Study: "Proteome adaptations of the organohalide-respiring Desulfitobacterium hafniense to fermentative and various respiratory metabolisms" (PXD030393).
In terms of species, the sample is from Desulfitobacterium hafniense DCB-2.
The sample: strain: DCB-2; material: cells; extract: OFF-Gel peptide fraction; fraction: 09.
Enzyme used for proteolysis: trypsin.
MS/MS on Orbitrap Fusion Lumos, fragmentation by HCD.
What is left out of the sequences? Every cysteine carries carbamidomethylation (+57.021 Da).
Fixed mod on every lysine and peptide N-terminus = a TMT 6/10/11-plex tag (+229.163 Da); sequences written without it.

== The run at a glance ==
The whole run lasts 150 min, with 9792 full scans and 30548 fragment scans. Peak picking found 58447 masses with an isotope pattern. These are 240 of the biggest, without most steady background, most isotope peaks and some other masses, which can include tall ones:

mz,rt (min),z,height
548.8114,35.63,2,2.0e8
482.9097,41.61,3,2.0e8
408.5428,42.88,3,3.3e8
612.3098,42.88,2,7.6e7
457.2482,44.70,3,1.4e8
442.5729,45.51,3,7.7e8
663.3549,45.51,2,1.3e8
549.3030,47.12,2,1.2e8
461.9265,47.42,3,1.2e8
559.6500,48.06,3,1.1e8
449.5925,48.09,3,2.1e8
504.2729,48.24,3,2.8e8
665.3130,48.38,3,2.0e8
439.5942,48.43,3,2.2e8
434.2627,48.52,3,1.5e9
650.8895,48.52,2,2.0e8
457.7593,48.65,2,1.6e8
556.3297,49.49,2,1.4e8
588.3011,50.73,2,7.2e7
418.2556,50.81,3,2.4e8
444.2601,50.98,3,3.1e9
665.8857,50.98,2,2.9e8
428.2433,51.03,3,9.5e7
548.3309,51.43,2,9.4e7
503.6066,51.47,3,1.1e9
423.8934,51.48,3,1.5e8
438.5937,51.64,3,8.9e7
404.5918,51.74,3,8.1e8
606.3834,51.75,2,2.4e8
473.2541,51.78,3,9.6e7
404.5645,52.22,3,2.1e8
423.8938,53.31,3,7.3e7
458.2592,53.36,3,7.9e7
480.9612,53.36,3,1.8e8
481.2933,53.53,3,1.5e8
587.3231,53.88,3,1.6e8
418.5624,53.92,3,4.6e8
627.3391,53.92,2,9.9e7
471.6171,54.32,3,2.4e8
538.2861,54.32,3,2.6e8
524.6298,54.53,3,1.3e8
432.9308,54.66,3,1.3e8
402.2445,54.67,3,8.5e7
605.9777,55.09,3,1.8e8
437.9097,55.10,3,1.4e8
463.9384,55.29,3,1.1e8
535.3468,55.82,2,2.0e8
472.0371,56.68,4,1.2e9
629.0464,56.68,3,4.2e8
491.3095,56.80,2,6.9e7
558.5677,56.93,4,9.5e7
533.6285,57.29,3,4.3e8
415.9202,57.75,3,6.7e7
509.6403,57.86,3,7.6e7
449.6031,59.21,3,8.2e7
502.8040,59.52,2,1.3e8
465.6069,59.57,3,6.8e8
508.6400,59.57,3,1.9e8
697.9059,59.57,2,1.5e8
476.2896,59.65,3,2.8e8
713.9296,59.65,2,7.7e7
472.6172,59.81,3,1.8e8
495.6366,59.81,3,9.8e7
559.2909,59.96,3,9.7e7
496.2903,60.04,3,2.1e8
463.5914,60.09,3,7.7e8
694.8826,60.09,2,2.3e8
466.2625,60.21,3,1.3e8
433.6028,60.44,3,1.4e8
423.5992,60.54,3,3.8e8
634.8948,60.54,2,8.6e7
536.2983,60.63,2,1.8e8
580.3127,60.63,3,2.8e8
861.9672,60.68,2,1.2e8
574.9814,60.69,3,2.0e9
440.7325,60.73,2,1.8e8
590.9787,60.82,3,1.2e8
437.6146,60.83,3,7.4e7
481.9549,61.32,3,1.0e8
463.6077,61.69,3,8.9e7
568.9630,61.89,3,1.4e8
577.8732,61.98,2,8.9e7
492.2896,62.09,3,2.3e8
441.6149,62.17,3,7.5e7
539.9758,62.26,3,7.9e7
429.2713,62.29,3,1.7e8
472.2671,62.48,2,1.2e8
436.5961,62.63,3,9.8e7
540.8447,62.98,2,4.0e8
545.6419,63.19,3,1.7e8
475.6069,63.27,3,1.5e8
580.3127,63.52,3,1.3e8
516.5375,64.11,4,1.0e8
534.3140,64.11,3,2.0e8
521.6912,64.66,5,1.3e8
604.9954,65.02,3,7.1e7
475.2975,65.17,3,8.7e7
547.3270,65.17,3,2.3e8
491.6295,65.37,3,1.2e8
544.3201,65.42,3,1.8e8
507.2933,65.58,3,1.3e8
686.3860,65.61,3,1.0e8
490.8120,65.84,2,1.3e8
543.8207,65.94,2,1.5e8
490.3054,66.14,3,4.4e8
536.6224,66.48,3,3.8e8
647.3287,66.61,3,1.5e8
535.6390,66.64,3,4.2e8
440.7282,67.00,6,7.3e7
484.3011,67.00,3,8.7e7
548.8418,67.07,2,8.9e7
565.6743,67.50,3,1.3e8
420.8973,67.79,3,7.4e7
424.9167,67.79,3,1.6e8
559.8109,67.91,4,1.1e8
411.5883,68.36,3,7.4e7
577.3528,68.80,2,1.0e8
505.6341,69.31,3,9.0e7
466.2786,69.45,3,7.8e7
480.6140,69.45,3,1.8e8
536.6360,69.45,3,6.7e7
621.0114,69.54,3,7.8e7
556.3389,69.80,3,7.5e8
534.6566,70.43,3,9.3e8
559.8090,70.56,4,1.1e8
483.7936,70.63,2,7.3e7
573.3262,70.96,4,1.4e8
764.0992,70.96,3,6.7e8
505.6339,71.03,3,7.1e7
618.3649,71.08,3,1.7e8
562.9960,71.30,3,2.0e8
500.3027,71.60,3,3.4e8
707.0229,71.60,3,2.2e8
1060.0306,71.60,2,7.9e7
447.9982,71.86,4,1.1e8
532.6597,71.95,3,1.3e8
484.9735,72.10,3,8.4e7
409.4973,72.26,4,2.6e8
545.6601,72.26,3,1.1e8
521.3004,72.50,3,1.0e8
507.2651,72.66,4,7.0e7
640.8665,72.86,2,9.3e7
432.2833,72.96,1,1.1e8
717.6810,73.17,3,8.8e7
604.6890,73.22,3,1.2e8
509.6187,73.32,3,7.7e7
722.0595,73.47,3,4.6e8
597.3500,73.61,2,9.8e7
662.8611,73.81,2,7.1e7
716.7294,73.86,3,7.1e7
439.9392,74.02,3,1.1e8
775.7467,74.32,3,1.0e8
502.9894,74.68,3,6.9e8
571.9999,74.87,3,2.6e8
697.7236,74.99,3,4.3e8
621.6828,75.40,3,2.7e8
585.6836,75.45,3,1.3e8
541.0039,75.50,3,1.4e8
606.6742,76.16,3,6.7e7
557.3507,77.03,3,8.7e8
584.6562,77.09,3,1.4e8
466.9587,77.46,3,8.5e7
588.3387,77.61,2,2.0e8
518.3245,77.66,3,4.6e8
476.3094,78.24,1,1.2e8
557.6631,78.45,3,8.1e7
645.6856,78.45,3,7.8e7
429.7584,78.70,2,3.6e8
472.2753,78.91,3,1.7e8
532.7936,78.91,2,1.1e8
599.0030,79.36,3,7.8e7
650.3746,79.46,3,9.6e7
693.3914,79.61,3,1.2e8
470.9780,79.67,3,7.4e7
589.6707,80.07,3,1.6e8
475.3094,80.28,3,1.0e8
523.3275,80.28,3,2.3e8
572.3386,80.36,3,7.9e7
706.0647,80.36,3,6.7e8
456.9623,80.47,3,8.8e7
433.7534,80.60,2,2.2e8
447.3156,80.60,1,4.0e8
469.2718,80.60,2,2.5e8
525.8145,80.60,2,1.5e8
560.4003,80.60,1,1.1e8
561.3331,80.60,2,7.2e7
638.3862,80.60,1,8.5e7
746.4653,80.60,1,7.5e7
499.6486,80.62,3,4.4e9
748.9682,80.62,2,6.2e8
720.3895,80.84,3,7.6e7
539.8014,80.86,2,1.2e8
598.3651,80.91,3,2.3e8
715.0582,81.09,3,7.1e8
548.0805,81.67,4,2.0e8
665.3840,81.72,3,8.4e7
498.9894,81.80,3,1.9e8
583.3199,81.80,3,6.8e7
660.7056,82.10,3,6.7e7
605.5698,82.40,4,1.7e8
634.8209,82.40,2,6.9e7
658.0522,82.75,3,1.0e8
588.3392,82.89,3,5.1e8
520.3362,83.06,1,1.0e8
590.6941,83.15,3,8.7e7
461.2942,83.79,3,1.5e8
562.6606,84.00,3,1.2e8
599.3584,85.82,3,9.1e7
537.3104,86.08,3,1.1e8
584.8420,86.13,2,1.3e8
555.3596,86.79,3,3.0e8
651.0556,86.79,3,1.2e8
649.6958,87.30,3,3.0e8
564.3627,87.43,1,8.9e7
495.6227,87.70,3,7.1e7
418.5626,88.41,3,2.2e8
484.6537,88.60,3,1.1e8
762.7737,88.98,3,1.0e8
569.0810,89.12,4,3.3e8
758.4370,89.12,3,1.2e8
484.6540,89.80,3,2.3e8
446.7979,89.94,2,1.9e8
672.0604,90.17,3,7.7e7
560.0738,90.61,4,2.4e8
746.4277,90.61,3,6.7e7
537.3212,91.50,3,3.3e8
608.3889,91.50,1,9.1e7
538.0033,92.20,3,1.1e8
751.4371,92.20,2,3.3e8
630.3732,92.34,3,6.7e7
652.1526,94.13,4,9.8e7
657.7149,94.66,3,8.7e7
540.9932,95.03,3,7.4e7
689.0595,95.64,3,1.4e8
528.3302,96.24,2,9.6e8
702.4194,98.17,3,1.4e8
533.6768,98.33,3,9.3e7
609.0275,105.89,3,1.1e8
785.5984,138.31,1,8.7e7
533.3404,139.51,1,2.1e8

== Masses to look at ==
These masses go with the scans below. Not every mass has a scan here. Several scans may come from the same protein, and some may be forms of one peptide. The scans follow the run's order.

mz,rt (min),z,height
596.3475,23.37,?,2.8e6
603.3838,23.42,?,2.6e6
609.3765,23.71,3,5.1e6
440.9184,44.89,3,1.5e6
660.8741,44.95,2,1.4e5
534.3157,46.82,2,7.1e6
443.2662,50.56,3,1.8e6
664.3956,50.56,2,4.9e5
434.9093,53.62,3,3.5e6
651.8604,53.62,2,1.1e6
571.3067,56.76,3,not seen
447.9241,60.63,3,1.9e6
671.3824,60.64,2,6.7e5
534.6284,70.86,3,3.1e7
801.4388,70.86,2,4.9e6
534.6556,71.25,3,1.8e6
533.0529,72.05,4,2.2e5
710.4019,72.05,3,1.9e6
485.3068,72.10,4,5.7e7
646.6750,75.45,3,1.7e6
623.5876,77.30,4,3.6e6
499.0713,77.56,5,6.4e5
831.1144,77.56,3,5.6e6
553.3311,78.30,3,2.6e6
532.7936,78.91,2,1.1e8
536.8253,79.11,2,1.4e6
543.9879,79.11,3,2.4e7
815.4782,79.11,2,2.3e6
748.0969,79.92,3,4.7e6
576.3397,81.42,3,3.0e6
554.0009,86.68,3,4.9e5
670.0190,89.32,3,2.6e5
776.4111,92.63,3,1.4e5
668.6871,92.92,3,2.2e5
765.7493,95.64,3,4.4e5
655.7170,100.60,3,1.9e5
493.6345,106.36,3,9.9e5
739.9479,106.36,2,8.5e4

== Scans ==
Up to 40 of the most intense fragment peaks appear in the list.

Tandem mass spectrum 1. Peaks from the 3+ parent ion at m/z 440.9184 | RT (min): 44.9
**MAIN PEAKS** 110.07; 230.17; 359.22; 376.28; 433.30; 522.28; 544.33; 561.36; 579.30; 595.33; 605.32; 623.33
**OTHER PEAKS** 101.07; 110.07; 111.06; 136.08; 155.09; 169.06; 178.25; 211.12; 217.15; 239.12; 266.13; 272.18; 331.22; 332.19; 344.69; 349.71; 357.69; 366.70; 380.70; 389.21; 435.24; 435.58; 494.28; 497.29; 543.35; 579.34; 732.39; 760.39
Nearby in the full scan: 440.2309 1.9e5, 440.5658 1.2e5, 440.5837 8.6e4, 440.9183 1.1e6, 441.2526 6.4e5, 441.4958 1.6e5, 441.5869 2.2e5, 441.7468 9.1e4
Peak assignments: y1 +K (376.28), y2 +G (433.30), y2²⁺ (217.15), y3 +Q (561.36), y4²⁺ +H (349.71), b1 +E (359.22), b2 +Y (522.28), b3 +T (623.33), b4 +H (760.39), b4²⁺ (380.70), y3-H2O (543.35), y3-NH3 (544.33), b3-H2O (605.32), a1 (331.22), a2 (494.28), a3 (595.33), a4 (732.39), precursor-NH3³⁺ (435.24), int(TH-CO) (211.12), int(TH) (239.12), int(HQ) (266.13), imm(Q) (101.07), imm(H) (110.07), imm(Y) (136.08), whole tag (230.17), precursor-NH3³⁺ iso1 (435.58)
Top candidate: EYTHQGK
Estimated probability: 99%
Protein: Vitamin B12 dependent methionine synthase activation region (Dhaf_3878, B8FSA6)

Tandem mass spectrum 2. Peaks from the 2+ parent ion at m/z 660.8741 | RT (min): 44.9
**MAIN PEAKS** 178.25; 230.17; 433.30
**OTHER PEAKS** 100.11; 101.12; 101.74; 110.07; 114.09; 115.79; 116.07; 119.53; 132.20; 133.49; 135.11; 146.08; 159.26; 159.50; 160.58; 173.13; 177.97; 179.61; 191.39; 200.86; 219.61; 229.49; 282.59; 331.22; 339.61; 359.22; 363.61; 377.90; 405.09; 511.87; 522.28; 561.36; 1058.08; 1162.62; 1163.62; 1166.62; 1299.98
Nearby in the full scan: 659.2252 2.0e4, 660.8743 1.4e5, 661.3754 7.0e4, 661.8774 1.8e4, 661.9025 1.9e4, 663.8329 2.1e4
Same neutral mass as scan 1, in a different charge state and at about the same time. Shared peaks include scan 1's b1, b2, y2 and y3.
Peak assignments: y2 +GK (433.30), y3 +Q (561.36), b1 +E (359.22), b2 +Y (522.28), a1 (331.22), imm(H) (110.07), whole tag (230.17)
Top candidate: EYTHQGK
Estimated probability: 85%
Protein: Vitamin B12 dependent methionine synthase activation region (Dhaf_3878, B8FSA6)

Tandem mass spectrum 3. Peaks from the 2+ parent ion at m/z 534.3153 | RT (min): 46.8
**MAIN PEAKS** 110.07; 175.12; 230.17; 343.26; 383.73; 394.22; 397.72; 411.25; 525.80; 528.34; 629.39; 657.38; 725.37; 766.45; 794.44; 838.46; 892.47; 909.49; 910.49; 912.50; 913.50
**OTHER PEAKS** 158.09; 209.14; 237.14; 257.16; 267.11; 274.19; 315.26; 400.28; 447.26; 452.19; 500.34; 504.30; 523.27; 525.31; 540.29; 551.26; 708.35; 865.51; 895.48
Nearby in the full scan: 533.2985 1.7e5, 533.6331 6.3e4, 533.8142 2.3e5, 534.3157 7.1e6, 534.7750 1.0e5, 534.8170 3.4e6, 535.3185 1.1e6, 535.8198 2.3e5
Peak assignments: y1 +R (175.12), y2 +V (274.19), y3 +H (411.25), y4 +E (540.29), y6 +GQ (725.37), b1 +L (343.26), b2 +G (400.28), b3 +Q (528.34), b4 +E (657.38), b5 +H (794.44), b5²⁺ (397.72), b6²⁺ +V (447.26), y1-NH3 (158.09), y2-NH3 (257.16), y3-NH3 (394.22), y4-NH3 (523.27), y6-NH3 (708.35), a1 (315.26), a3 (500.34), a4 (629.39), a5 (766.45), precursor-H2O²⁺ (525.31), precursor-NH3²⁺ (525.80), int(HV-CO) (209.14), int(HV) (237.14), int(EH) (267.11), int(GQEH) (452.19), imm(H) (110.07), whole tag (230.17)
Top candidate: LGQEHVR
Estimated probability: 99%
Protein: Phosphopentomutase (deoB, B8FPN5)

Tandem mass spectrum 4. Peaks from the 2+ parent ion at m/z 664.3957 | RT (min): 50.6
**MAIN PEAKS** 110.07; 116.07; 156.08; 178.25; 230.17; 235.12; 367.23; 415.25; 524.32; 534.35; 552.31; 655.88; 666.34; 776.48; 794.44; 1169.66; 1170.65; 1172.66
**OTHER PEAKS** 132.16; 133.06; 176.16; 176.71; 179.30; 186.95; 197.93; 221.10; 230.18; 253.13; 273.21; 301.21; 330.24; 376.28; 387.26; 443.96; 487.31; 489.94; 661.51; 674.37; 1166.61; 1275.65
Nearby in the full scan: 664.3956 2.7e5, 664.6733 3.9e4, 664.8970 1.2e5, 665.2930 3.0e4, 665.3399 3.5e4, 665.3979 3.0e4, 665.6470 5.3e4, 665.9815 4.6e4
Peak assignments: y1 +K (376.28), y3 +SA (534.35), y5 +LE (776.48), b1 +A (301.21), b2 +N (415.25), b3 +H (552.31), b5 +LE (794.44), a1 (273.21), a2 (387.26), a3 (524.32), precursor-NH3²⁺ (655.88), imm(H) (110.07), whole tag (230.17)
Top candidate: ANHLESAK
Estimated probability: 95%
Protein: Transcriptional regulator, ArsR family (Dhaf_3114, B8G076)

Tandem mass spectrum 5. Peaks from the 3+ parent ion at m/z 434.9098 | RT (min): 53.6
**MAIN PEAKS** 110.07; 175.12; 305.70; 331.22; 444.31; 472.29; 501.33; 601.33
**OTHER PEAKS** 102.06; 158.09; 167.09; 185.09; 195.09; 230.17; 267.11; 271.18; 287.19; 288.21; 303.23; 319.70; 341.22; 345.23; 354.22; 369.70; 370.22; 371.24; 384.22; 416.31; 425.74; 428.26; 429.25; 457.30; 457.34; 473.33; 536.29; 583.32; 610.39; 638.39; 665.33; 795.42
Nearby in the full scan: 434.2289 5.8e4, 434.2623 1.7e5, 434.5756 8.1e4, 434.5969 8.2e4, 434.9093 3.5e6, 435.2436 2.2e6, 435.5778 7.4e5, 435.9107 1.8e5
Peak assignments: y1 +R (175.12), y2 +L (288.21), y4 +TM(+15.99) (536.29), y5 +E (665.33), b1 +T (331.22), b2 +L (444.31), b3 +G (501.33), b4 +H (638.39), b4²⁺ (319.70), b5²⁺ +E (384.22), y1-NH3 (158.09), y2-NH3 (271.18), y3-CH4SO (371.24), y4-CH4SO (472.29), y5-CH4SO (601.33), y7-CH4SO (795.42), b6-H2O²⁺ (425.74), a1 (303.23), a2 (416.31), a3 (473.33), a4 (610.39), int(GH-CO) (167.09), int(GH) (195.09), int(HE) (267.11), imm(E) (102.06), imm(H) (110.07), whole tag (230.17)
Top candidate: TLGHETM(+15.99)LR
Estimated probability: 99%
Protein: Peptidase M24 (Dhaf_2855, B8FXF9)

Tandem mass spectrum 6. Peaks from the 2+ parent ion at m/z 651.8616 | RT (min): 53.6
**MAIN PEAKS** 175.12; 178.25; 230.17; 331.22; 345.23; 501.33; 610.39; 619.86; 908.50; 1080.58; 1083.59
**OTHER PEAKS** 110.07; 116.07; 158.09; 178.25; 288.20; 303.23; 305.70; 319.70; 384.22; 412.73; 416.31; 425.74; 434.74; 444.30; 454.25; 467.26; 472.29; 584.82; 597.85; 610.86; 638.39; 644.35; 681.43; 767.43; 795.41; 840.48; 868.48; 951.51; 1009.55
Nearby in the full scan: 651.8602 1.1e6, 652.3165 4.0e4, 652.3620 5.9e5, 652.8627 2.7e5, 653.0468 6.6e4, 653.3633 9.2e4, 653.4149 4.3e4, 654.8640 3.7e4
The same neutral mass as scan 5, in a different charge state and at about the same time. Shared peaks include scan 5's b1, b2, b3, b4, b4²⁺, b5²⁺, y1 and y2.
Peak assignments: y1 +R (175.12), y2 +L (288.20), b1 +T (331.22), b2 +L (444.30), b3 +G (501.33), b4 +H (638.39), b4²⁺ (319.70), b5 +E (767.43), b5²⁺ (384.22), b6 +T (868.48), b6²⁺ (434.74), y1-NH3 (158.09), y4-CH4SO (472.29), y7-CH4SO (795.41), y8-CH4SO (908.50), b6-H2O²⁺ (425.74), b7-CH4SO (951.51), a1 (303.23), a2 (416.31), a4 (610.39), a6 (840.48), precursor-CH4SO²⁺ (619.86), imm(H) (110.07), whole tag (230.17)
Top candidate: TLGHETM(+15.99)LR
Estimated probability: 99%
Protein: Peptidase M24 (Dhaf_2855, B8FXF9)

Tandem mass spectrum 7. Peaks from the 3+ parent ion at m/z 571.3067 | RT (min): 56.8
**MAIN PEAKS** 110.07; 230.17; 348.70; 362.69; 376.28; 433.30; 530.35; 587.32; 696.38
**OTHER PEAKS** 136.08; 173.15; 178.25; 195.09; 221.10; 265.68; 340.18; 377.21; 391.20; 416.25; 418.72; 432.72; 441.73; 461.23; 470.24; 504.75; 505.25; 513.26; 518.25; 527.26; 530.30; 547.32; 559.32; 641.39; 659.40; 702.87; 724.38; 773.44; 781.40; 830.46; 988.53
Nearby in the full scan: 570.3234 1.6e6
Peak assignments: y1 +K (376.28), y2 +G (433.30), y3 +P (530.35), y3²⁺ (265.68), y4 +E (659.40), y5 +N (773.44), y6 +G (830.46), y8 +GT (988.53), b1 +W (416.25), b2 +N (530.30), b3 +G (587.32), b4 +H (724.38), b4²⁺ (362.69), b5 +G (781.40), b5²⁺ (391.20), b6²⁺ +T (441.73), b7²⁺ +G (470.24), b8²⁺ +N (527.26), y4-H2O (641.39), b6-H2O²⁺ (432.72), b7-H2O²⁺ (461.23), b8-H2O²⁺ (518.25), a3 (559.32), a4 (696.38), int(GH) (195.09), imm(H) (110.07), whole tag (230.17)
Top candidate: WNGHGTGNEPGK
Estimated probability: 99%
Protein: Ig domain protein group 2 domain protein (Dhaf_3550, B8FQA7)

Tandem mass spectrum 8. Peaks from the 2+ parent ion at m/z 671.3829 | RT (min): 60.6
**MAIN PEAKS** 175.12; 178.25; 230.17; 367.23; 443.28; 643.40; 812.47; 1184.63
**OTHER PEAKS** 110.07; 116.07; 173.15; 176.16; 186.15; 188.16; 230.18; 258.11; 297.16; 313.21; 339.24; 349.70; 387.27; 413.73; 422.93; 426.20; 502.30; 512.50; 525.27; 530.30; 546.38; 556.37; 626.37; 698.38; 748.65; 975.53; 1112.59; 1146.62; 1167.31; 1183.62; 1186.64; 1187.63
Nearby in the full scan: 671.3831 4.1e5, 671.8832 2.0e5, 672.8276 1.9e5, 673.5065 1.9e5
Peak assignments: y1 +R (175.12), y3 +VL (387.27), y7 (812.47), y8 +Y (975.53), b1 +H (367.23), b2 +Y (530.30), b4 +PA (698.38), b4²⁺ (349.70), b5²⁺ +Q (413.73), a1 (339.24), a2 (502.30), int(PAQ) (297.16), int(PAQE) (426.20), int(PAQEV) (525.27), imm(H) (110.07), whole tag (230.17)
Top candidate: HYPAQEVLR
Estimated probability: 99%
Protein: histidine kinase (Dhaf_0040, B8FY04)

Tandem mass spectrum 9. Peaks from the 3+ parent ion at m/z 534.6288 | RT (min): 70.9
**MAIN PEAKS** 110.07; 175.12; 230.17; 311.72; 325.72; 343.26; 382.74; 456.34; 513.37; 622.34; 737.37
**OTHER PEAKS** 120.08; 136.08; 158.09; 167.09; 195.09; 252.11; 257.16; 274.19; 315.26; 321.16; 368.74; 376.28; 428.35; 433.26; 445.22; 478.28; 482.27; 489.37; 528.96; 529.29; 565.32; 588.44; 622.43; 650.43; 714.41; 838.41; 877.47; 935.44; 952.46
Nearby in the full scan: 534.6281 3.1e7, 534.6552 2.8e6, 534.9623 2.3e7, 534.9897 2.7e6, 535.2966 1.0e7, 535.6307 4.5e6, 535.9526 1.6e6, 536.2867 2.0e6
Peak assignments: y1 +R (175.12), y2 +V (274.19), y4 +GF (478.28), y5 +S (565.32), y6 +G (622.34), y7 +D (737.37), y8 +T (838.41), y9 +N (952.46), b1 +L (343.26), b2 +I (456.34), b3 +G (513.37), b4 +H (650.43), b4²⁺ (325.72), b5²⁺ +N (382.74), b6²⁺ +T (433.26), y1-NH3 (158.09), y2-NH3 (257.16), y9-NH3 (935.44), b7-NH3²⁺ (482.27), a1 (315.26), a2 (428.35), a4 (622.43), precursor-NH3³⁺ (528.96), int(GH-CO) (167.09), int(GH) (195.09), int(HN) (252.11), imm(H) (110.07), imm(F) (120.08), whole tag (230.17), precursor-NH3³⁺ iso1 (529.29)
Top candidate: LIGHNTDGSGFVR
Estimated probability: 99%
Protein: Shikimate dehydrogenase (NADP(+)) (aroE, Q24UV9)

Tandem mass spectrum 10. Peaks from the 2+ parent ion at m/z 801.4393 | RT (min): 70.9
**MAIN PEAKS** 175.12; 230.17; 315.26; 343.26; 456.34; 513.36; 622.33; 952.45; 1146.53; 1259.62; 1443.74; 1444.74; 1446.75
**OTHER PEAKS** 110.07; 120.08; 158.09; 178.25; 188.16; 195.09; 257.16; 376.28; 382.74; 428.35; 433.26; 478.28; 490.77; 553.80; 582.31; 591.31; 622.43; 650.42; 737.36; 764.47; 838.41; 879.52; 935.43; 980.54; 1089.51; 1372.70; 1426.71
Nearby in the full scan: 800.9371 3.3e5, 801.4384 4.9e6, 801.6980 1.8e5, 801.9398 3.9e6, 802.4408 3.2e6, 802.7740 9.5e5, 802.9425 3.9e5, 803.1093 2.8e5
The same neutral mass as scan 9, in a different charge state and at about the same time. Recurring here: that scan's b4, b6²⁺, y1, y4, y6, y7, y8 and y9.
Peak assignments: y1 +R (175.12), y4 +GFV (478.28), y6 +GS (622.33), y7 +D (737.36), y8 +T (838.41), y9 +N (952.45), y10 +H (1089.51), y11 +G (1146.53), y12 +I (1259.62), b1 +L (343.26), b2 +I (456.34), b3 +G (513.36), b4 +H (650.42), b5 +N (764.47), b6²⁺ +T (433.26), b7 +D (980.54), b7²⁺ (490.77), b10²⁺ +GSG (591.31), y1-NH3 (158.09), y2-NH3 (257.16), y9-NH3 (935.43), b9-H2O²⁺ (553.80), b10-H2O²⁺ (582.31), a1 (315.26), a2 (428.35), a4 (622.43), int(GH) (195.09), imm(H) (110.07), imm(F) (120.08), whole tag (230.17)
Top candidate: LIGHNTDGSGFVR
Estimated probability: 99%
Protein: Shikimate dehydrogenase (NADP(+)) (aroE, Q24UV9)

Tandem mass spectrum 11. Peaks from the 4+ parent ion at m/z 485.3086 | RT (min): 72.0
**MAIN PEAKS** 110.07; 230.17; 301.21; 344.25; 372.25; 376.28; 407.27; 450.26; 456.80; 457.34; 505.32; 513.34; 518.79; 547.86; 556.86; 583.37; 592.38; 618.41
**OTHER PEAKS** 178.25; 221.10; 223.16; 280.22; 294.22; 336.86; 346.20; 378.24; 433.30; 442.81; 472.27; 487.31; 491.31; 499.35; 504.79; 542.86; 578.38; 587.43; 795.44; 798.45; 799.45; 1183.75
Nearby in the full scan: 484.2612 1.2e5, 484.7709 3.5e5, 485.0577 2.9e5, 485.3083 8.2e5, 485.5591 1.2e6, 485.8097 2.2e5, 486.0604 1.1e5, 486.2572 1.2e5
Peak assignments: y1 +K (376.28), y2 +E (505.32), y3 +I (618.41), y4²⁺ +H (378.24), b1 +K (587.43), b1²⁺ (294.22), b3²⁺ +PE (407.27), b4²⁺ +V (456.80), b5²⁺ +I (513.34), b6²⁺ +S (556.86), b7 +A (1183.75), b7²⁺ (592.38), y2-H2O (487.31), b6-H2O²⁺ (547.86), b7-H2O²⁺ (583.37), imm(H) (110.07), whole tag (230.17)
Top candidate: KPEVISAHIEK
Estimated probability: 99%
Protein: histidine kinase (Dhaf_0040, B8FY04)

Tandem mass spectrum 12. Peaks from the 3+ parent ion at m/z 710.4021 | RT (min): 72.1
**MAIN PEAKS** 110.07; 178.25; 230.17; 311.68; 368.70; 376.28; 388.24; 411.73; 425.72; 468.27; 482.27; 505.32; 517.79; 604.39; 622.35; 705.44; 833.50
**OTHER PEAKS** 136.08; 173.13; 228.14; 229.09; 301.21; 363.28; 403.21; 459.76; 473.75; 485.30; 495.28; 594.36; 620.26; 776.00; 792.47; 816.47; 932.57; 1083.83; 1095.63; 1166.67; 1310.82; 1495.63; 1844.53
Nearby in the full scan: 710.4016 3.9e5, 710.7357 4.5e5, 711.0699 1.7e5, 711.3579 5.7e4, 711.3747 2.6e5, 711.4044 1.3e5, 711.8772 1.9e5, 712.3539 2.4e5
Peak assignments: y1 +K (376.28), y2 +E (505.32), y3 +V (604.39), y4 +T (705.44), y5 +Q (833.50), y6 +V (932.57), y7 +Y (1095.63), y8 +A (1166.67), b1 +A (301.21), b2 +S (388.24), b3 +P (485.30), b4 +H (622.35), b4²⁺ (311.68), b5²⁺ +N (368.70), b6²⁺ +N (425.72), b7²⁺ +L (482.27), b8²⁺ +A (517.79), y5-NH3 (816.47), b7-NH3²⁺ (473.75), a4 (594.36), int(NL) (228.14), int(NN) (229.09), imm(H) (110.07), imm(Y) (136.08), whole tag (230.17)
Top candidate: ASPHNNLAYVQTVEK
Estimated probability: 99%
Protein: NADH-quinone oxidoreductase subunit D (nuoD, Q24UB8)

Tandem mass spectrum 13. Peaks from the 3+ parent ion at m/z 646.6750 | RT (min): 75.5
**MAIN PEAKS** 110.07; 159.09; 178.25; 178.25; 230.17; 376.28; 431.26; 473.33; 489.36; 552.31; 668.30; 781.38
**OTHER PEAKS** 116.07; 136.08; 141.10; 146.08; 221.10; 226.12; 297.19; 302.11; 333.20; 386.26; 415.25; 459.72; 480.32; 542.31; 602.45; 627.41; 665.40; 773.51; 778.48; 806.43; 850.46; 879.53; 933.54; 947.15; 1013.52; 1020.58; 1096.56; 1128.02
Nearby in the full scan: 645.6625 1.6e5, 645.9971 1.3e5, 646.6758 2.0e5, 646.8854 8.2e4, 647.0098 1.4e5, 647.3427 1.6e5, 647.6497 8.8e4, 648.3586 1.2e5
Peak assignments: y1 +K (376.28), y2 +I (489.36), y3 +L (602.45), y5 +GN (773.51), y6 +C (933.54), y7 +S (1020.58), b3 +YCD (668.30), b4 +L (781.38), b5²⁺ +H (459.72), imm(H) (110.07), imm(Y) (136.08), whole tag (230.17)
Top candidate: YCDLHSCGNLIK
Estimated probability: 99%
Protein: Uroporphyrinogen decarboxylase (URO-D) domain-containing protein (Dhaf_1897, B8FQP8)

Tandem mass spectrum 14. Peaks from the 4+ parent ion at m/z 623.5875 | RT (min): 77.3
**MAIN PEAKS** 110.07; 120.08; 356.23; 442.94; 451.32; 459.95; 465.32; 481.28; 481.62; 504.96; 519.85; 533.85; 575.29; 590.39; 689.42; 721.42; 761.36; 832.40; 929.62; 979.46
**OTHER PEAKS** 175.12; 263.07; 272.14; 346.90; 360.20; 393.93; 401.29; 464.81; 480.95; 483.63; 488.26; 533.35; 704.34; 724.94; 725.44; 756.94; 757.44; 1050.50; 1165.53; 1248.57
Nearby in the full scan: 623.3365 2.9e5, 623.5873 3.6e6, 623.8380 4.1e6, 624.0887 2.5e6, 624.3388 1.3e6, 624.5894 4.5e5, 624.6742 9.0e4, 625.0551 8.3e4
Peak assignments: y1 +R (175.12), y3 +AN (360.20), y4 +Q (488.26), y5 +S (575.29), y6 +E (704.34), y7 +G (761.36), y8 +A (832.40), y9 +F (979.46), y10 +A (1050.50), y11 +D (1165.53), b3²⁺ +KTL (401.29), b4 +Q (929.62), b4²⁺ (465.32), b5²⁺ +H (533.85), b5³⁺ (356.23), b6²⁺ +L (590.39), b6³⁺ (393.93), b7³⁺ +M(+15.99) (442.94), b8²⁺ +D (721.42), b8³⁺ (481.28), b9²⁺ +A (756.94), b9³⁺ (504.96), y2-NH3 (272.14), y12-CH4SO (1248.57), int(M(+15.99)D) (263.07), imm(H) (110.07), imm(F) (120.08), b8³⁺ iso1 (481.62), b9²⁺ iso1 (757.44)
Top candidate: KTLQHLM(+15.99)DAFAGESQANR
Estimated probability: 99%
Protein: Rubrerythrin (Dhaf_2295, B8FT92)

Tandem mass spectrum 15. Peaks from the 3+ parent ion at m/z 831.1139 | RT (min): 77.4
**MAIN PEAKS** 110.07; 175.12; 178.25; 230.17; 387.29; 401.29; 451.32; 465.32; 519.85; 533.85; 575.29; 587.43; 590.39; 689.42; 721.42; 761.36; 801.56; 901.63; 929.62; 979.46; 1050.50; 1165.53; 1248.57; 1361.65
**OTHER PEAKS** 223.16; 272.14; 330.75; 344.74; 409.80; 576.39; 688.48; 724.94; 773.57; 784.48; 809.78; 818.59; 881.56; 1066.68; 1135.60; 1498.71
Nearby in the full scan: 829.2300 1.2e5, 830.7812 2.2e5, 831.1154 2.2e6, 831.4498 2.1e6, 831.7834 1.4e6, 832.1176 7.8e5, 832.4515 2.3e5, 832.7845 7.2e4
The same neutral mass as scan 14, in a different charge state and at about the same time. Shared peaks include scan 14's b6²⁺, b8²⁺, y1, y5, y7, y9, y10 and y11.
Peak assignments: y1 +R (175.12), y5 (575.29), y7 +GE (761.36), y9 +FA (979.46), y10 +A (1050.50), y11 +D (1165.53), b1 +K (587.43), b2 +T (688.48), b2²⁺ (344.74), b3 +L (801.56), b3²⁺ (401.29), b4 +Q (929.62), b4²⁺ (465.32), b5 +H (1066.68), b5²⁺ (533.85), b6²⁺ +L (590.39), b8²⁺ +M(+15.99)D (721.42), y2-NH3 (272.14), y12-CH4SO (1248.57), y13-CH4SO (1361.65), y14-CH4SO (1498.71), a3 (773.57), a4 (901.63), precursor-CH4SO³⁺ (809.78), imm(H) (110.07), whole tag (230.17)
Top candidate: KTLQHLM(+15.99)DAFAGESQANR
Estimated probability: 99%
Protein: Rubrerythrin (Dhaf_2295, B8FT92)

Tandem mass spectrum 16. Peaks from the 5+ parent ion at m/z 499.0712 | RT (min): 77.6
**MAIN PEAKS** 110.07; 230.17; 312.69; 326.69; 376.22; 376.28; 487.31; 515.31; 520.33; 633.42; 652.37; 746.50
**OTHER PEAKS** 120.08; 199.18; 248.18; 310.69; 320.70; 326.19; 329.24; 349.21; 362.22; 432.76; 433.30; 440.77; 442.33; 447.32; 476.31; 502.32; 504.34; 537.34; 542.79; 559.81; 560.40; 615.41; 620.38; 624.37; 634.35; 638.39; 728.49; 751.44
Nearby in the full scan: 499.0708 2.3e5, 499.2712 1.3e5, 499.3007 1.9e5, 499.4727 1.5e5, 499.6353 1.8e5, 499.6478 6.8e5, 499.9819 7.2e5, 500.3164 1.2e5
Peak assignments: y1 +K (376.28), y8²⁺ (559.81), b7²⁺ (542.79), imm(H) (110.07), imm(F) (120.08), whole tag (230.17)
Top candidate: TLQHLM(+15.99)DAFAGESQANRK
Estimated probability: 60%
Protein: Rubrerythrin (Dhaf_2295, B8FT92), if the peptide is right

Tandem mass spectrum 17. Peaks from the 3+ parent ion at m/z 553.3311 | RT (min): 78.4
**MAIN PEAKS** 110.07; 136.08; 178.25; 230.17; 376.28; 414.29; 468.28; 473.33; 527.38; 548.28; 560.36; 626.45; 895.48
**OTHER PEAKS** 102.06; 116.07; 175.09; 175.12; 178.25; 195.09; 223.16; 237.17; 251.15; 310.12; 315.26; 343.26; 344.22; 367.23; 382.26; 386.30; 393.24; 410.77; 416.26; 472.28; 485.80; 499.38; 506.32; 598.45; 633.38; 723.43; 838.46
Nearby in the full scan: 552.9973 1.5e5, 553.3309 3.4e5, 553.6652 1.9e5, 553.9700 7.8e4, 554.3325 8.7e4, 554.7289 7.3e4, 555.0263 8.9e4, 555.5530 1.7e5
Peak assignments: y1 +K (376.28), y2 +P (473.33), y2²⁺ (237.17), y3 +S (560.36), y4 +Y (723.43), y5 +D (838.46), y6 +G (895.48), b1 +I (343.26), b2 +A (414.29), b3 +L (527.38), b4 +V (626.45), b5²⁺ +H (382.26), b6²⁺ +G (410.77), b7²⁺ +D (468.28), a1 (315.26), a2 (386.30), a3 (499.38), a4 (598.45), int(HG) (195.09), int(HGD) (310.12), imm(H) (110.07), imm(Y) (136.08), whole tag (230.17)
Top candidate: IALVHGDYSPK
Estimated probability: 99%
Protein: Aminoglycoside phosphotransferase (Dhaf_2071, B8FRX0)

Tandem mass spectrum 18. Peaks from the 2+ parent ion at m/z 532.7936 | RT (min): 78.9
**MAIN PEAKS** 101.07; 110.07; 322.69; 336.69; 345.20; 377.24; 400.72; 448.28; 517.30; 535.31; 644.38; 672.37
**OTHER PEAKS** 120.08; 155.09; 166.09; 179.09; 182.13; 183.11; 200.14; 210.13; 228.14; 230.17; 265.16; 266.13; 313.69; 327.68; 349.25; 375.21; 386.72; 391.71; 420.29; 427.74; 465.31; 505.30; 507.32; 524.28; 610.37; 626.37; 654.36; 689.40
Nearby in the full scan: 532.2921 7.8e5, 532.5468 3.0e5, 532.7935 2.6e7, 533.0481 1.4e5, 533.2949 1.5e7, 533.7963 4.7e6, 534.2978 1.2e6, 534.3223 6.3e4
Peak assignments: y1 +F (166.09), y2 +V (265.16), b1 +F (377.24), b2 +A (448.28), b3 +S (535.31), b4 +H (672.37), b4²⁺ (336.69), b5²⁺ +Q (400.72), y3-H2O (375.21), b3-H2O (517.30), b4-H2O (654.36), b4-H2O²⁺ (327.68), b5-H2O²⁺ (391.71), a1 (349.25), a2 (420.29), a3 (507.32), a4 (644.38), precursor-NH3²⁺ (524.28), int(QV-CO) (200.14), int(QV) (228.14), int(HQ) (266.13), imm(Q) (101.07), imm(H) (110.07), imm(F) (120.08), whole tag (230.17)
Top candidate: FASHQVF
Estimated probability: 98%
Protein: NADH-quinone oxidoreductase subunit D (nuoD, Q24UB8)

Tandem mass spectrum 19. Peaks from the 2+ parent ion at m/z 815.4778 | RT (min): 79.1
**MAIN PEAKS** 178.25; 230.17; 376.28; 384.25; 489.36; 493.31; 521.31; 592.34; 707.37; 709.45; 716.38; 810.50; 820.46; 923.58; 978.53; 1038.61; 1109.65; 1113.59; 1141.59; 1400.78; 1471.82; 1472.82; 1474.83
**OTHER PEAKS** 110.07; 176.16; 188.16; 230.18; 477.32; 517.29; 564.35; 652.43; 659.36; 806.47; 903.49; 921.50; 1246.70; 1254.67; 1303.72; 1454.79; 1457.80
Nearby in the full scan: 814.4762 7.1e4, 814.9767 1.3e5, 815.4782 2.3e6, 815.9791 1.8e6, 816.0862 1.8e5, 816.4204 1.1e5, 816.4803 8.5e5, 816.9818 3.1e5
Peak assignments: y1 +K (376.28), y2 +L (489.36), y3 +Y (652.43), y4 +G (709.45), y5 +T (810.50), y6 +L (923.58), y7 +D (1038.61), y8 +A (1109.65), y9 +H (1246.70), y10 +G (1303.72), b2 +PG (384.25), b3 +H (521.31), b4 +A (592.34), b5 +D (707.37), b6 +L (820.46), b7 +T (921.50), b8 +G (978.53), b9 +Y (1141.59), b10 +L (1254.67), b7-H2O (903.49), a3 (493.31), a4 (564.35), a9 (1113.59), precursor-H2O²⁺ (806.47), imm(H) (110.07), whole tag (230.17)
Top candidate: PGHADLTGYLK
Estimated probability: 99%
Protein: Chorismate synthase (aroC, B8FQ92)

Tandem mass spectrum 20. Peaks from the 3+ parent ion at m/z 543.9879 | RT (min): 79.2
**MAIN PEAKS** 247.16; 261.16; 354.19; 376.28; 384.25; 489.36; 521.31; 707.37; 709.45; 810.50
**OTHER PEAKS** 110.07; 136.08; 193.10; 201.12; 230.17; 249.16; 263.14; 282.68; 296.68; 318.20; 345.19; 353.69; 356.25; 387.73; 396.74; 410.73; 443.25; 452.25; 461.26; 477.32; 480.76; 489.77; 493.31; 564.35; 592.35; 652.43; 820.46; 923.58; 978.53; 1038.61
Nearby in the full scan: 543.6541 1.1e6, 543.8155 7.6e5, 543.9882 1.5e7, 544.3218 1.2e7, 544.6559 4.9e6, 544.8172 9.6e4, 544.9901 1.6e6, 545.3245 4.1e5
The same neutral mass as scan 19, at another charge and at about the same time. Recurring here: that scan's b8, y1, y2, y3, y4, y5, y6 and y7.
Peak assignments: y1 +K (376.28), y2 +L (489.36), y3 +Y (652.43), y4 +G (709.45), y5 +T (810.50), y6 +L (923.58), y7 +D (1038.61), b2 +PG (384.25), b3 +H (521.31), b3²⁺ (261.16), b4 +A (592.35), b4²⁺ (296.68), b5 +D (707.37), b5²⁺ (354.19), b6 +L (820.46), b6²⁺ (410.73), b7²⁺ +T (461.26), b8 +G (978.53), b8²⁺ (489.77), b5-H2O²⁺ (345.19), b7-H2O²⁺ (452.25), b8-H2O²⁺ (480.76), a2 (356.25), a3 (493.31), a4 (564.35), imm(H) (110.07), imm(Y) (136.08), whole tag (230.17)
Top candidate: PGHADLTGYLK
Estimated probability: 99%
Protein: Chorismate synthase (aroC, B8FQ92)

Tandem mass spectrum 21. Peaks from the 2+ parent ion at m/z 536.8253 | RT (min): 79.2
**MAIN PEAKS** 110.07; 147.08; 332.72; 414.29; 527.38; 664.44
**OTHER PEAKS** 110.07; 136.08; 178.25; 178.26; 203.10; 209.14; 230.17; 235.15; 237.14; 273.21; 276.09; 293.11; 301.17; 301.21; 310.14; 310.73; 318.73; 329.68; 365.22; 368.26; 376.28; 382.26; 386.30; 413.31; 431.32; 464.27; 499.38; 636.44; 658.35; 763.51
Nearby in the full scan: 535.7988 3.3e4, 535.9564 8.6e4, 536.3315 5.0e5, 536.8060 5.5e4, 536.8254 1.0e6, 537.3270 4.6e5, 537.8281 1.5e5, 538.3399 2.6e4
Peak assignments: y1 +Q (147.08), y2 +Y (310.14), b1 +A (301.21), b2 +I (414.29), b3 +L (527.38), b4 +H (664.44), b4²⁺ (332.72), b5 +V (763.51), b5²⁺ (382.26), y2-NH3 (293.11), a1 (273.21), a2 (386.30), a3 (499.38), a4 (636.44), int(HV-CO) (209.14), int(HV) (237.14), imm(H) (110.07), imm(Y) (136.08), whole tag (230.17)
Top candidate: AILHVYQ
Estimated probability: 98%
Protein: Transcriptional regulator, MerR family (Dhaf_2824, B8FXC9)

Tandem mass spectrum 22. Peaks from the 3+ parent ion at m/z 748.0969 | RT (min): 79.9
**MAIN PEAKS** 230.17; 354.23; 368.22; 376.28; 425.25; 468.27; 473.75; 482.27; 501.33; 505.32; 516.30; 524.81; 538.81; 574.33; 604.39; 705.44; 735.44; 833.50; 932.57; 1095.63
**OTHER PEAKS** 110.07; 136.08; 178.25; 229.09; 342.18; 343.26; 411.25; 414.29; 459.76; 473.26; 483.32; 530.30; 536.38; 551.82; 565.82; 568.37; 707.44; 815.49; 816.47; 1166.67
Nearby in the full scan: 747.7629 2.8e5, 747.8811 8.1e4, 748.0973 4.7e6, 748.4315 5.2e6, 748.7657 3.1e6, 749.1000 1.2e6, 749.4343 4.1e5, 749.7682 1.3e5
Relative to scan 12, this peptide measures about 113.08 Da heavier. Shared peaks include scan 12's y1, y2, y3, y4, y5, y6, y7 and y8. Moved by the same mass, divided by the ion's charge: that scan's b1 to 414.29 (b2 here), b2 to 501.33 (b3 here), b4 to 735.44 (b5 here), b4²⁺ to 368.22 (b5²⁺ here), b5²⁺ to 425.25 (b6²⁺ here).
Peak assignments: y1 +K (376.28), y2 +E (505.32), y3 +V (604.39), y4 +T (705.44), y5 +Q (833.50), y6 +V (932.57), y7 +Y (1095.63), y8 +A (1166.67), b1 +L (343.26), b2 +A (414.29), b3 +S (501.33), b5 +PH (735.44), b5²⁺ (368.22), b6²⁺ +N (425.25), b7²⁺ +N (482.27), b8²⁺ +L (538.81), b9²⁺ +A (574.33), y5-H2O (815.49), y5-NH3 (816.47), b3-H2O (483.32), b7-H2O²⁺ (473.26), b7-NH3²⁺ (473.75), b8-NH3²⁺ (530.30), b9-NH3²⁺ (565.82), a5 (707.44), int(NN) (229.09), int(NNL) (342.18), imm(H) (110.07), imm(Y) (136.08), whole tag (230.17)
Top candidate: LASPHNNLAYVQTVEK
Estimated probability: 99%
Protein: NADH-quinone oxidoreductase subunit D (nuoD, Q24UB8)

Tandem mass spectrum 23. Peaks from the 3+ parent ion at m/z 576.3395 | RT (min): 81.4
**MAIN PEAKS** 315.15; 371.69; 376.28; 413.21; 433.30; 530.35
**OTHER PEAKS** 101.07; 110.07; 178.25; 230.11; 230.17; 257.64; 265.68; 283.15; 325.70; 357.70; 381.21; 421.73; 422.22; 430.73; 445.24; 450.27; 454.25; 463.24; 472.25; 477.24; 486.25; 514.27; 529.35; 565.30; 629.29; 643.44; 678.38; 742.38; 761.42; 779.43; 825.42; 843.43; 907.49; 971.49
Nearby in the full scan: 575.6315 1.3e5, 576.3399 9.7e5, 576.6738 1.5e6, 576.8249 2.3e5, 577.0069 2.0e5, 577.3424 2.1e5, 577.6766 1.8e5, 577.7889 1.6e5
Peak assignments: y1 +K (376.28), y2 +G (433.30), y3 +P (530.35), y3²⁺ (265.68), y4 +I (643.44), b2 +M(+15.99)H (514.27), b2²⁺ (257.64), b3 +D (629.29), b3²⁺ (315.15), b4 +L (742.38), b4²⁺ (371.69), b5 +T (843.43), b5²⁺ (422.22), b6 +Q (971.49), b6²⁺ (486.25), b2-CH4SO (450.27), b3-CH4SO (565.30), b4-CH4SO (678.38), b5-CH4SO (779.43), b5-H2O (825.42), b5-H2O²⁺ (413.21), b6-CH4SO (907.49), b6-H2O²⁺ (477.24), int(TQ) (230.11), imm(Q) (101.07), imm(H) (110.07), whole tag (230.17)
Top candidate: M(+15.99)HDLTQIIPGK
Estimated probability: 85%
Runners-up: MH(+15.99)DLTQIIPGK, 15%
Protein: Molybdopterin molybdenumtransferase (Dhaf_2761, B8FWH4)

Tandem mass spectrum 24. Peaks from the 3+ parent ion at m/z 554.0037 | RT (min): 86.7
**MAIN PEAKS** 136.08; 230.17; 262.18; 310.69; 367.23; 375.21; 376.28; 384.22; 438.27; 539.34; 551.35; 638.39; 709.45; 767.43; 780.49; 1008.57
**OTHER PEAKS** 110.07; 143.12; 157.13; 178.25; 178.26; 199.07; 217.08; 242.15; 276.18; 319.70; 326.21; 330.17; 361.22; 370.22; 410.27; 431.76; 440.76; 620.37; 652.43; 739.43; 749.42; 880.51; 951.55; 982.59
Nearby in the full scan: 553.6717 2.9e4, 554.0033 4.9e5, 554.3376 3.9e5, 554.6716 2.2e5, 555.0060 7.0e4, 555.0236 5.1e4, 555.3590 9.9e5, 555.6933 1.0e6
Peak assignments: y1 +K (376.28), y2 +Y (539.34), y3 +L (652.43), y4 +G (709.45), y5 +A (780.49), b1 +H (367.23), b2 +A (438.27), b3 +I (551.35), b3²⁺ (276.18), b4 +S (638.39), b4²⁺ (319.70), b5 +E (767.43), b5²⁺ (384.22), b6 +L (880.51), b6²⁺ (440.76), b7 +A (951.55), b8 +G (1008.57), b4-H2O (620.37), b4-H2O²⁺ (310.69), b5-H2O (749.42), b5-H2O²⁺ (375.21), b6-H2O²⁺ (431.76), a2 (410.27), a5 (739.43), int(SE-H2O) (199.07), int(SE) (217.08), int(LAG) (242.15), int(ISE) (330.17), imm(H) (110.07), imm(Y) (136.08), whole tag (230.17)
Top candidate: HAISELAGLYK
Estimated probability: 99%
Protein: Vitamin B12 dependent methionine synthase activation region (Dhaf_3878, B8FSA6)

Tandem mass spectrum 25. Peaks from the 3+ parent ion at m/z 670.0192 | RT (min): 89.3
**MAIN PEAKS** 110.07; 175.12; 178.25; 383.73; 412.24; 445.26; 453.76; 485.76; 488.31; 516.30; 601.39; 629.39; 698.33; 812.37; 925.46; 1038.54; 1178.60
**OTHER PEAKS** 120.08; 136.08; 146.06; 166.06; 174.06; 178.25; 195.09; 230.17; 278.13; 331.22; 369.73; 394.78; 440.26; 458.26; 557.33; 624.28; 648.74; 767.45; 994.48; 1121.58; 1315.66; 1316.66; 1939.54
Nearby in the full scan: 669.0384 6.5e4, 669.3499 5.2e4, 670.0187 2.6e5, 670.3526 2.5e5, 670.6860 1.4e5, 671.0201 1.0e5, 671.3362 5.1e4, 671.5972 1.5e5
Peak assignments: y1 +R (175.12), y5 (698.33), y6 +N (812.37), y7 +L (925.46), y8 +L (1038.54), b1 +T (331.22), b2 +N (445.26), b3 +A (516.30), b4 +I (629.39), b5²⁺ +H (383.73), b6²⁺ +G (412.24), b7²⁺ +M(+15.99) (485.76), y4-NH3 (624.28), y9-CH4SO (1121.58), y10-CH4SO (1178.60), y11-CH4SO (1315.66), a3 (488.31), a4 (601.39), int(HG) (195.09), imm(H) (110.07), imm(F) (120.08), whole tag (230.17), y11-CH4SO iso1 (1316.66)
Top candidate: TNAIHGM(+15.99)LLNGW(+3.99)FER
Estimated probability: 85%
Protein: Uroporphyrinogen decarboxylase (URO-D) domain-containing protein (Dhaf_1897, B8FQP8)

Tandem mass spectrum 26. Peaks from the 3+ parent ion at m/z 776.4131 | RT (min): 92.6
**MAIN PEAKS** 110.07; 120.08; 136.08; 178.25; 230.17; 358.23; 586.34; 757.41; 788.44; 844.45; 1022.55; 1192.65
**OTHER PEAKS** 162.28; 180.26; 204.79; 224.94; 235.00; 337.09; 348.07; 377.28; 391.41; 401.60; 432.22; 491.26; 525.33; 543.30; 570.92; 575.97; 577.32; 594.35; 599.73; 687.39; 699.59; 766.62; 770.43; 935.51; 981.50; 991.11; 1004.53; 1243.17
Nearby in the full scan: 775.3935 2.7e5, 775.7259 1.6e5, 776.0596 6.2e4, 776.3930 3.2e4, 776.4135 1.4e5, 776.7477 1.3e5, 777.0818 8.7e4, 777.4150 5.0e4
Peak assignments: y2 +W(+31.99)K (594.35), y3 +Y (757.41), y4 +S (844.45), y5 +H (981.50), y5²⁺ (491.26), b1 +Q (358.23), b3 +LD (586.34), b4 +T (687.39), b5 +T (788.44), b6 +F (935.51), b7 +S (1022.55), b9 +LG (1192.65), y2-NH3 (577.32), b5-H2O (770.43), b7-H2O (1004.53), imm(H) (110.07), imm(F) (120.08), imm(Y) (136.08), whole tag (230.17)
Top candidate: QLDTTFSLGPGHSYW(+31.99)K
Estimated probability: 90%
Protein: Vitamin B12 dependent methionine synthase activation region (Dhaf_3878, B8FSA6)

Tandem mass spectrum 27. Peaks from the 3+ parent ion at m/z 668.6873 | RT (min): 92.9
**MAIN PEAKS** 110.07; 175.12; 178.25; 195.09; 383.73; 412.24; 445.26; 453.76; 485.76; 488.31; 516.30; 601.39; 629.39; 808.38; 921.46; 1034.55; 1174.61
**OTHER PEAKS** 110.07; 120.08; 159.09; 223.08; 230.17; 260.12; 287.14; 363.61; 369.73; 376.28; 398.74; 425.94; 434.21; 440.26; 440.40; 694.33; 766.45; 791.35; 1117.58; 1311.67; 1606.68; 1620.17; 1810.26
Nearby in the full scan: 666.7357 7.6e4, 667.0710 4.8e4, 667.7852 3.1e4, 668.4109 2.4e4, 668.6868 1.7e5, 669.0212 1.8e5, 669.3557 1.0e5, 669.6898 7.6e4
Relative to scan 25, the neutral mass is about 4.00 Da lighter. Shared peaks include scan 25's b2, b3, b4, b5²⁺, b6²⁺, b7²⁺ and y1. Shifted by that mass: that scan's y5 to 694.33, y6 to 808.38, y7 to 921.46, y8 to 1034.55.
Peak assignments: y1 +R (175.12), y5 (694.33), y6 +N (808.38), y7 +L (921.46), y8 +L (1034.55), b2 +TN (445.26), b3 +A (516.30), b4 +I (629.39), b5 +H (766.45), b5²⁺ (383.73), b6²⁺ +G (412.24), b7²⁺ +M(+15.99) (485.76), y2-NH3 (287.14), y3-NH3 (434.21), y6-NH3 (791.35), y9-CH4SO (1117.58), y10-CH4SO (1174.61), y11-CH4SO (1311.67), a3 (488.31), a4 (601.39), int(HG) (195.09), imm(H) (110.07), imm(F) (120.08), imm(W) (159.09), whole tag (230.17)
Top candidate: TNAIHGM(+15.99)LLNGWFER
Estimated probability: 99%
Protein: Uroporphyrinogen decarboxylase (URO-D) domain-containing protein (Dhaf_1897, B8FQP8)

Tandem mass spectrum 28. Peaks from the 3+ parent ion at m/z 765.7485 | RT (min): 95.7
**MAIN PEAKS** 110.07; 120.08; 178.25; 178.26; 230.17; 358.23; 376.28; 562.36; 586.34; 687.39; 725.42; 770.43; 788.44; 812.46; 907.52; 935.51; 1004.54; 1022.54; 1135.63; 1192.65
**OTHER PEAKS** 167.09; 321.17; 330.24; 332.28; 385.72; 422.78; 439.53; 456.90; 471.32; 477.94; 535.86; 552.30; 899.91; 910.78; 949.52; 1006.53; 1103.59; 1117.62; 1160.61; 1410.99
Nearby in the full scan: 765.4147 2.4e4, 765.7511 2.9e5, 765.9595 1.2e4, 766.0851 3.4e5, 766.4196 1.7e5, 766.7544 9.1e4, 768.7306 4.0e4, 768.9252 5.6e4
Relative to scan 26, the neutral mass is about 31.99 Da lighter. The peaks in common include that scan's b1, b3, b4, b5, b6, b7 and b9. Moved by the same mass: that scan's y2 to 562.36, y3 to 725.42, y4 to 812.46, y5 to 949.52.
Peak assignments: y1 +K (376.28), y2 +W (562.36), y3 +Y (725.42), y4 +S (812.46), y5 +H (949.52), y6 +G (1006.53), y7 +P (1103.59), y7²⁺ (552.30), y8 +G (1160.61), b1 +Q (358.23), b2 +L (471.32), b3 +D (586.34), b4 +T (687.39), b5 +T (788.44), b6 +F (935.51), b7 +S (1022.54), b8 +L (1135.63), b9 +G (1192.65), b5-H2O (770.43), b7-H2O (1004.54), b8-H2O (1117.62), a1 (330.24), a6 (907.52), imm(H) (110.07), imm(F) (120.08), whole tag (230.17)
Top candidate: QLDTTFSLGPGHSYWK
Estimated probability: 99%
Protein: Vitamin B12 dependent methionine synthase activation region (Dhaf_3878, B8FSA6)

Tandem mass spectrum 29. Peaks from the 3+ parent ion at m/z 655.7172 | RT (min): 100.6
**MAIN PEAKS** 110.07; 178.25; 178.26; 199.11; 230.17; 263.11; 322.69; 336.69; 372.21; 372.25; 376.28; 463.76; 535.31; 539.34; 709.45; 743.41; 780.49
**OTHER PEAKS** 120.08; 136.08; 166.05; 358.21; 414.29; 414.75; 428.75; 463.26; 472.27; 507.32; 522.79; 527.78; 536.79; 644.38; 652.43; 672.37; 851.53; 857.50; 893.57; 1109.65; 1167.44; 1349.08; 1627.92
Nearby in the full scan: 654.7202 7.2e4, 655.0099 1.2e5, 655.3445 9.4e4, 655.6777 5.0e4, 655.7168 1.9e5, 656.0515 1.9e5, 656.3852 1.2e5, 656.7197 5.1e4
Compared with scan 24, this peptide measures about 305.14 Da heavier. The peaks in common include scan 24's y1, y2, y3, y4 and y5. Shifted by that mass, divided by the ion's charge: scan 24's b1 to 672.37 (b4 here), b2 to 743.41 (b5 here), b3²⁺ to 428.75 (b6²⁺ here), b4²⁺ to 472.27 (b7²⁺ here), b5²⁺ to 536.79 (b8²⁺ here).
Peak assignments: y1 +K (376.28), y2 +Y (539.34), y3 +L (652.43), y4 +G (709.45), y5 +A (780.49), y6 +L (893.57), y8 +SE (1109.65), b2 +AA (372.25), b3 +Y (535.31), b4 +H (672.37), b4²⁺ (336.69), b5 +A (743.41), b5²⁺ (372.21), b6²⁺ +I (428.75), b7²⁺ +S (472.27), b8²⁺ +E (536.79), b7-H2O²⁺ (463.26), b8-H2O²⁺ (527.78), a3 (507.32), a4 (644.38), imm(H) (110.07), imm(Y) (136.08), whole tag (230.17)
Top candidate: AAYHAISELAGLYK
Estimated probability: 99%
Protein: Vitamin B12 dependent methionine synthase activation region (Dhaf_3878, B8FSA6)

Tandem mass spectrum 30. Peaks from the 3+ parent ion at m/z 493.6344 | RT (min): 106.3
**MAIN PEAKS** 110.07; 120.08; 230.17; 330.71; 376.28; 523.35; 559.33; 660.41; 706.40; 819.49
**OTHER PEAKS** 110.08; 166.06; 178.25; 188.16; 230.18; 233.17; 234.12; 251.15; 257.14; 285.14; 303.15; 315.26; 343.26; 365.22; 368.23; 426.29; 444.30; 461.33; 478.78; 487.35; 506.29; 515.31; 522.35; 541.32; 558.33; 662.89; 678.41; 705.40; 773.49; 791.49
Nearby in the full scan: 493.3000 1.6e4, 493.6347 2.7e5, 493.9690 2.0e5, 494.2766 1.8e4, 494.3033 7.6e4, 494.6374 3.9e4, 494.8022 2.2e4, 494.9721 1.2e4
Peak assignments: y1 +K (376.28), y2 +F (523.35), y3 +H (660.41), y3²⁺ (330.71), y4 +L (773.49), b1 +L (343.26), b2 +T (444.30), b3 +D (559.33), b4 +F (706.40), b5 +L (819.49), b6²⁺ +H (478.78), b2-H2O (426.29), b3-H2O (541.32), a1 (315.26), a4 (678.41), a5 (791.49), int(LH) (251.15), int(HF-CO) (257.14), int(HF) (285.14), imm(H) (110.07), imm(F) (120.08), whole tag (230.17)
Top candidate: LTDFLHFK
Estimated probability: 99%
Protein: Uroporphyrinogen decarboxylase (URO-D) domain-containing protein (Dhaf_1897, B8FQP8)

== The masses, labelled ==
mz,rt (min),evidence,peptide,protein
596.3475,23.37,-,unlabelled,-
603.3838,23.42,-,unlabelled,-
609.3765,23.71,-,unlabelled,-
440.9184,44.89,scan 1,EYTHQGK,Vitamin B12 dependent methionine synthase activation region (B8FSA6)
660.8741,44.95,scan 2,EYTHQGK,Vitamin B12 dependent methionine synthase activation region (B8FSA6)
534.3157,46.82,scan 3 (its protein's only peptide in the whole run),LGQEHVR,deoB (rests on one peptide)
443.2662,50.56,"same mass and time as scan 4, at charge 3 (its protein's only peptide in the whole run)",ANHLESAK,"Transcriptional regulator, ArsR family (B8G076) (rests on one peptide)"
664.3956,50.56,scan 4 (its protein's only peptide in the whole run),ANHLESAK,"Transcriptional regulator, ArsR family (B8G076) (rests on one peptide)"
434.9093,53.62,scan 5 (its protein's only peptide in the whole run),TLGHETM(+15.99)LR,Peptidase M24 (B8FXF9) (rests on one peptide)
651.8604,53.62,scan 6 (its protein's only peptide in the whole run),TLGHETM(+15.99)LR,Peptidase M24 (B8FXF9) (rests on one peptide)
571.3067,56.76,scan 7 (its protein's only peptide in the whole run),WNGHGTGNEPGK,Ig domain protein group 2 domain protein (B8FQA7) (rests on one peptide)
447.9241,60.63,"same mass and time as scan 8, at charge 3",HYPAQEVLR,histidine kinase (B8FY04)
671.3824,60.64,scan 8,HYPAQEVLR,histidine kinase (B8FY04)
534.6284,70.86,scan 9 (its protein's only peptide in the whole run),LIGHNTDGSGFVR,aroE (rests on one peptide)
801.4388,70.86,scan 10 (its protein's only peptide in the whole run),LIGHNTDGSGFVR,aroE (rests on one peptide)
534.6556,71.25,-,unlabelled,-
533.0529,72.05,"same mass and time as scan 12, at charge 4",ASPHNNLAYVQTVEK,nuoD
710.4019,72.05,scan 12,ASPHNNLAYVQTVEK,nuoD
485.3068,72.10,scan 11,KPEVISAHIEK,histidine kinase (B8FY04)
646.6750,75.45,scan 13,YCDLHSCGNLIK,Uroporphyrinogen decarboxylase (URO-D) domain-containing protein (B8FQP8)
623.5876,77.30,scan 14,KTLQHLM(+15.99)DAFAGESQANR,Rubrerythrin (B8FT92)
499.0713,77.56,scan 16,TLQHLM(+15.99)DAFAGESQANRK (uncertain),"Rubrerythrin (B8FT92), if the peptide is right"
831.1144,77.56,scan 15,KTLQHLM(+15.99)DAFAGESQANR,Rubrerythrin (B8FT92)
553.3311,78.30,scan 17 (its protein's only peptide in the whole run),IALVHGDYSPK,Aminoglycoside phosphotransferase (B8FRX0) (rests on one peptide)
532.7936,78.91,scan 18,FASHQVF,nuoD
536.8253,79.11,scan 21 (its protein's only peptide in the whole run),AILHVYQ,"Transcriptional regulator, MerR family (B8FXC9) (rests on one peptide)"
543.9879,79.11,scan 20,PGHADLTGYLK,aroC
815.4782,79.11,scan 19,PGHADLTGYLK,aroC
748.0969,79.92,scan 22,LASPHNNLAYVQTVEK,nuoD
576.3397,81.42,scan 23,M(+15.99)HDLTQIIPGK (site uncertain),Molybdopterin molybdenumtransferase (B8FWH4)
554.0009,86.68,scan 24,HAISELAGLYK,Vitamin B12 dependent methionine synthase activation region (B8FSA6)
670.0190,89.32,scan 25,TNAIHGM(+15.99)LLNGW(+3.99)FER,Uroporphyrinogen decarboxylase (URO-D) domain-containing protein (B8FQP8)
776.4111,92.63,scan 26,QLDTTFSLGPGHSYW(+31.99)K,Vitamin B12 dependent methionine synthase activation region (B8FSA6)
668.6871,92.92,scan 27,TNAIHGM(+15.99)LLNGWFER,Uroporphyrinogen decarboxylase (URO-D) domain-containing protein (B8FQP8)
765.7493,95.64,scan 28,QLDTTFSLGPGHSYWK,Vitamin B12 dependent methionine synthase activation region (B8FSA6)
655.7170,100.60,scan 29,AAYHAISELAGLYK,Vitamin B12 dependent methionine synthase activation region (B8FSA6)
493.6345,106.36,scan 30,LTDFLHFK,Uroporphyrinogen decarboxylase (URO-D) domain-containing protein (B8FQP8)
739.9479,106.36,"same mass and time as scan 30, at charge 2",LTDFLHFK,Uroporphyrinogen decarboxylase (URO-D) domain-containing protein (B8FQP8)

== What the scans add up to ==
- Scans 1, 2, 24, 26, 28 and 29: 4 peptides of Vitamin B12 dependent methionine synthase activation region (Dhaf_3878, B8FSA6). These scans cover residues 110-116, 134-147 and 150-165 of its 236 residues.
- Scans 8 and 11: 2 peptides of histidine kinase (Dhaf_0040, B8FY04). These scans cover residues 46-56 and 307-315 of its 436 residues.
- Scans 12, 18 and 22: 3 peptides of NADH-quinone oxidoreductase subunit D (nuoD, Q24UB8). These scans cover residues 74-89 and 112-118 of its 370 residues.
- Scans 13, 25, 27 and 30: 3 peptides of Uroporphyrinogen decarboxylase (URO-D) domain-containing protein (Dhaf_1897, B8FQP8). These scans cover residues 151-165, 246-253 and 256-267 of its 368 residues.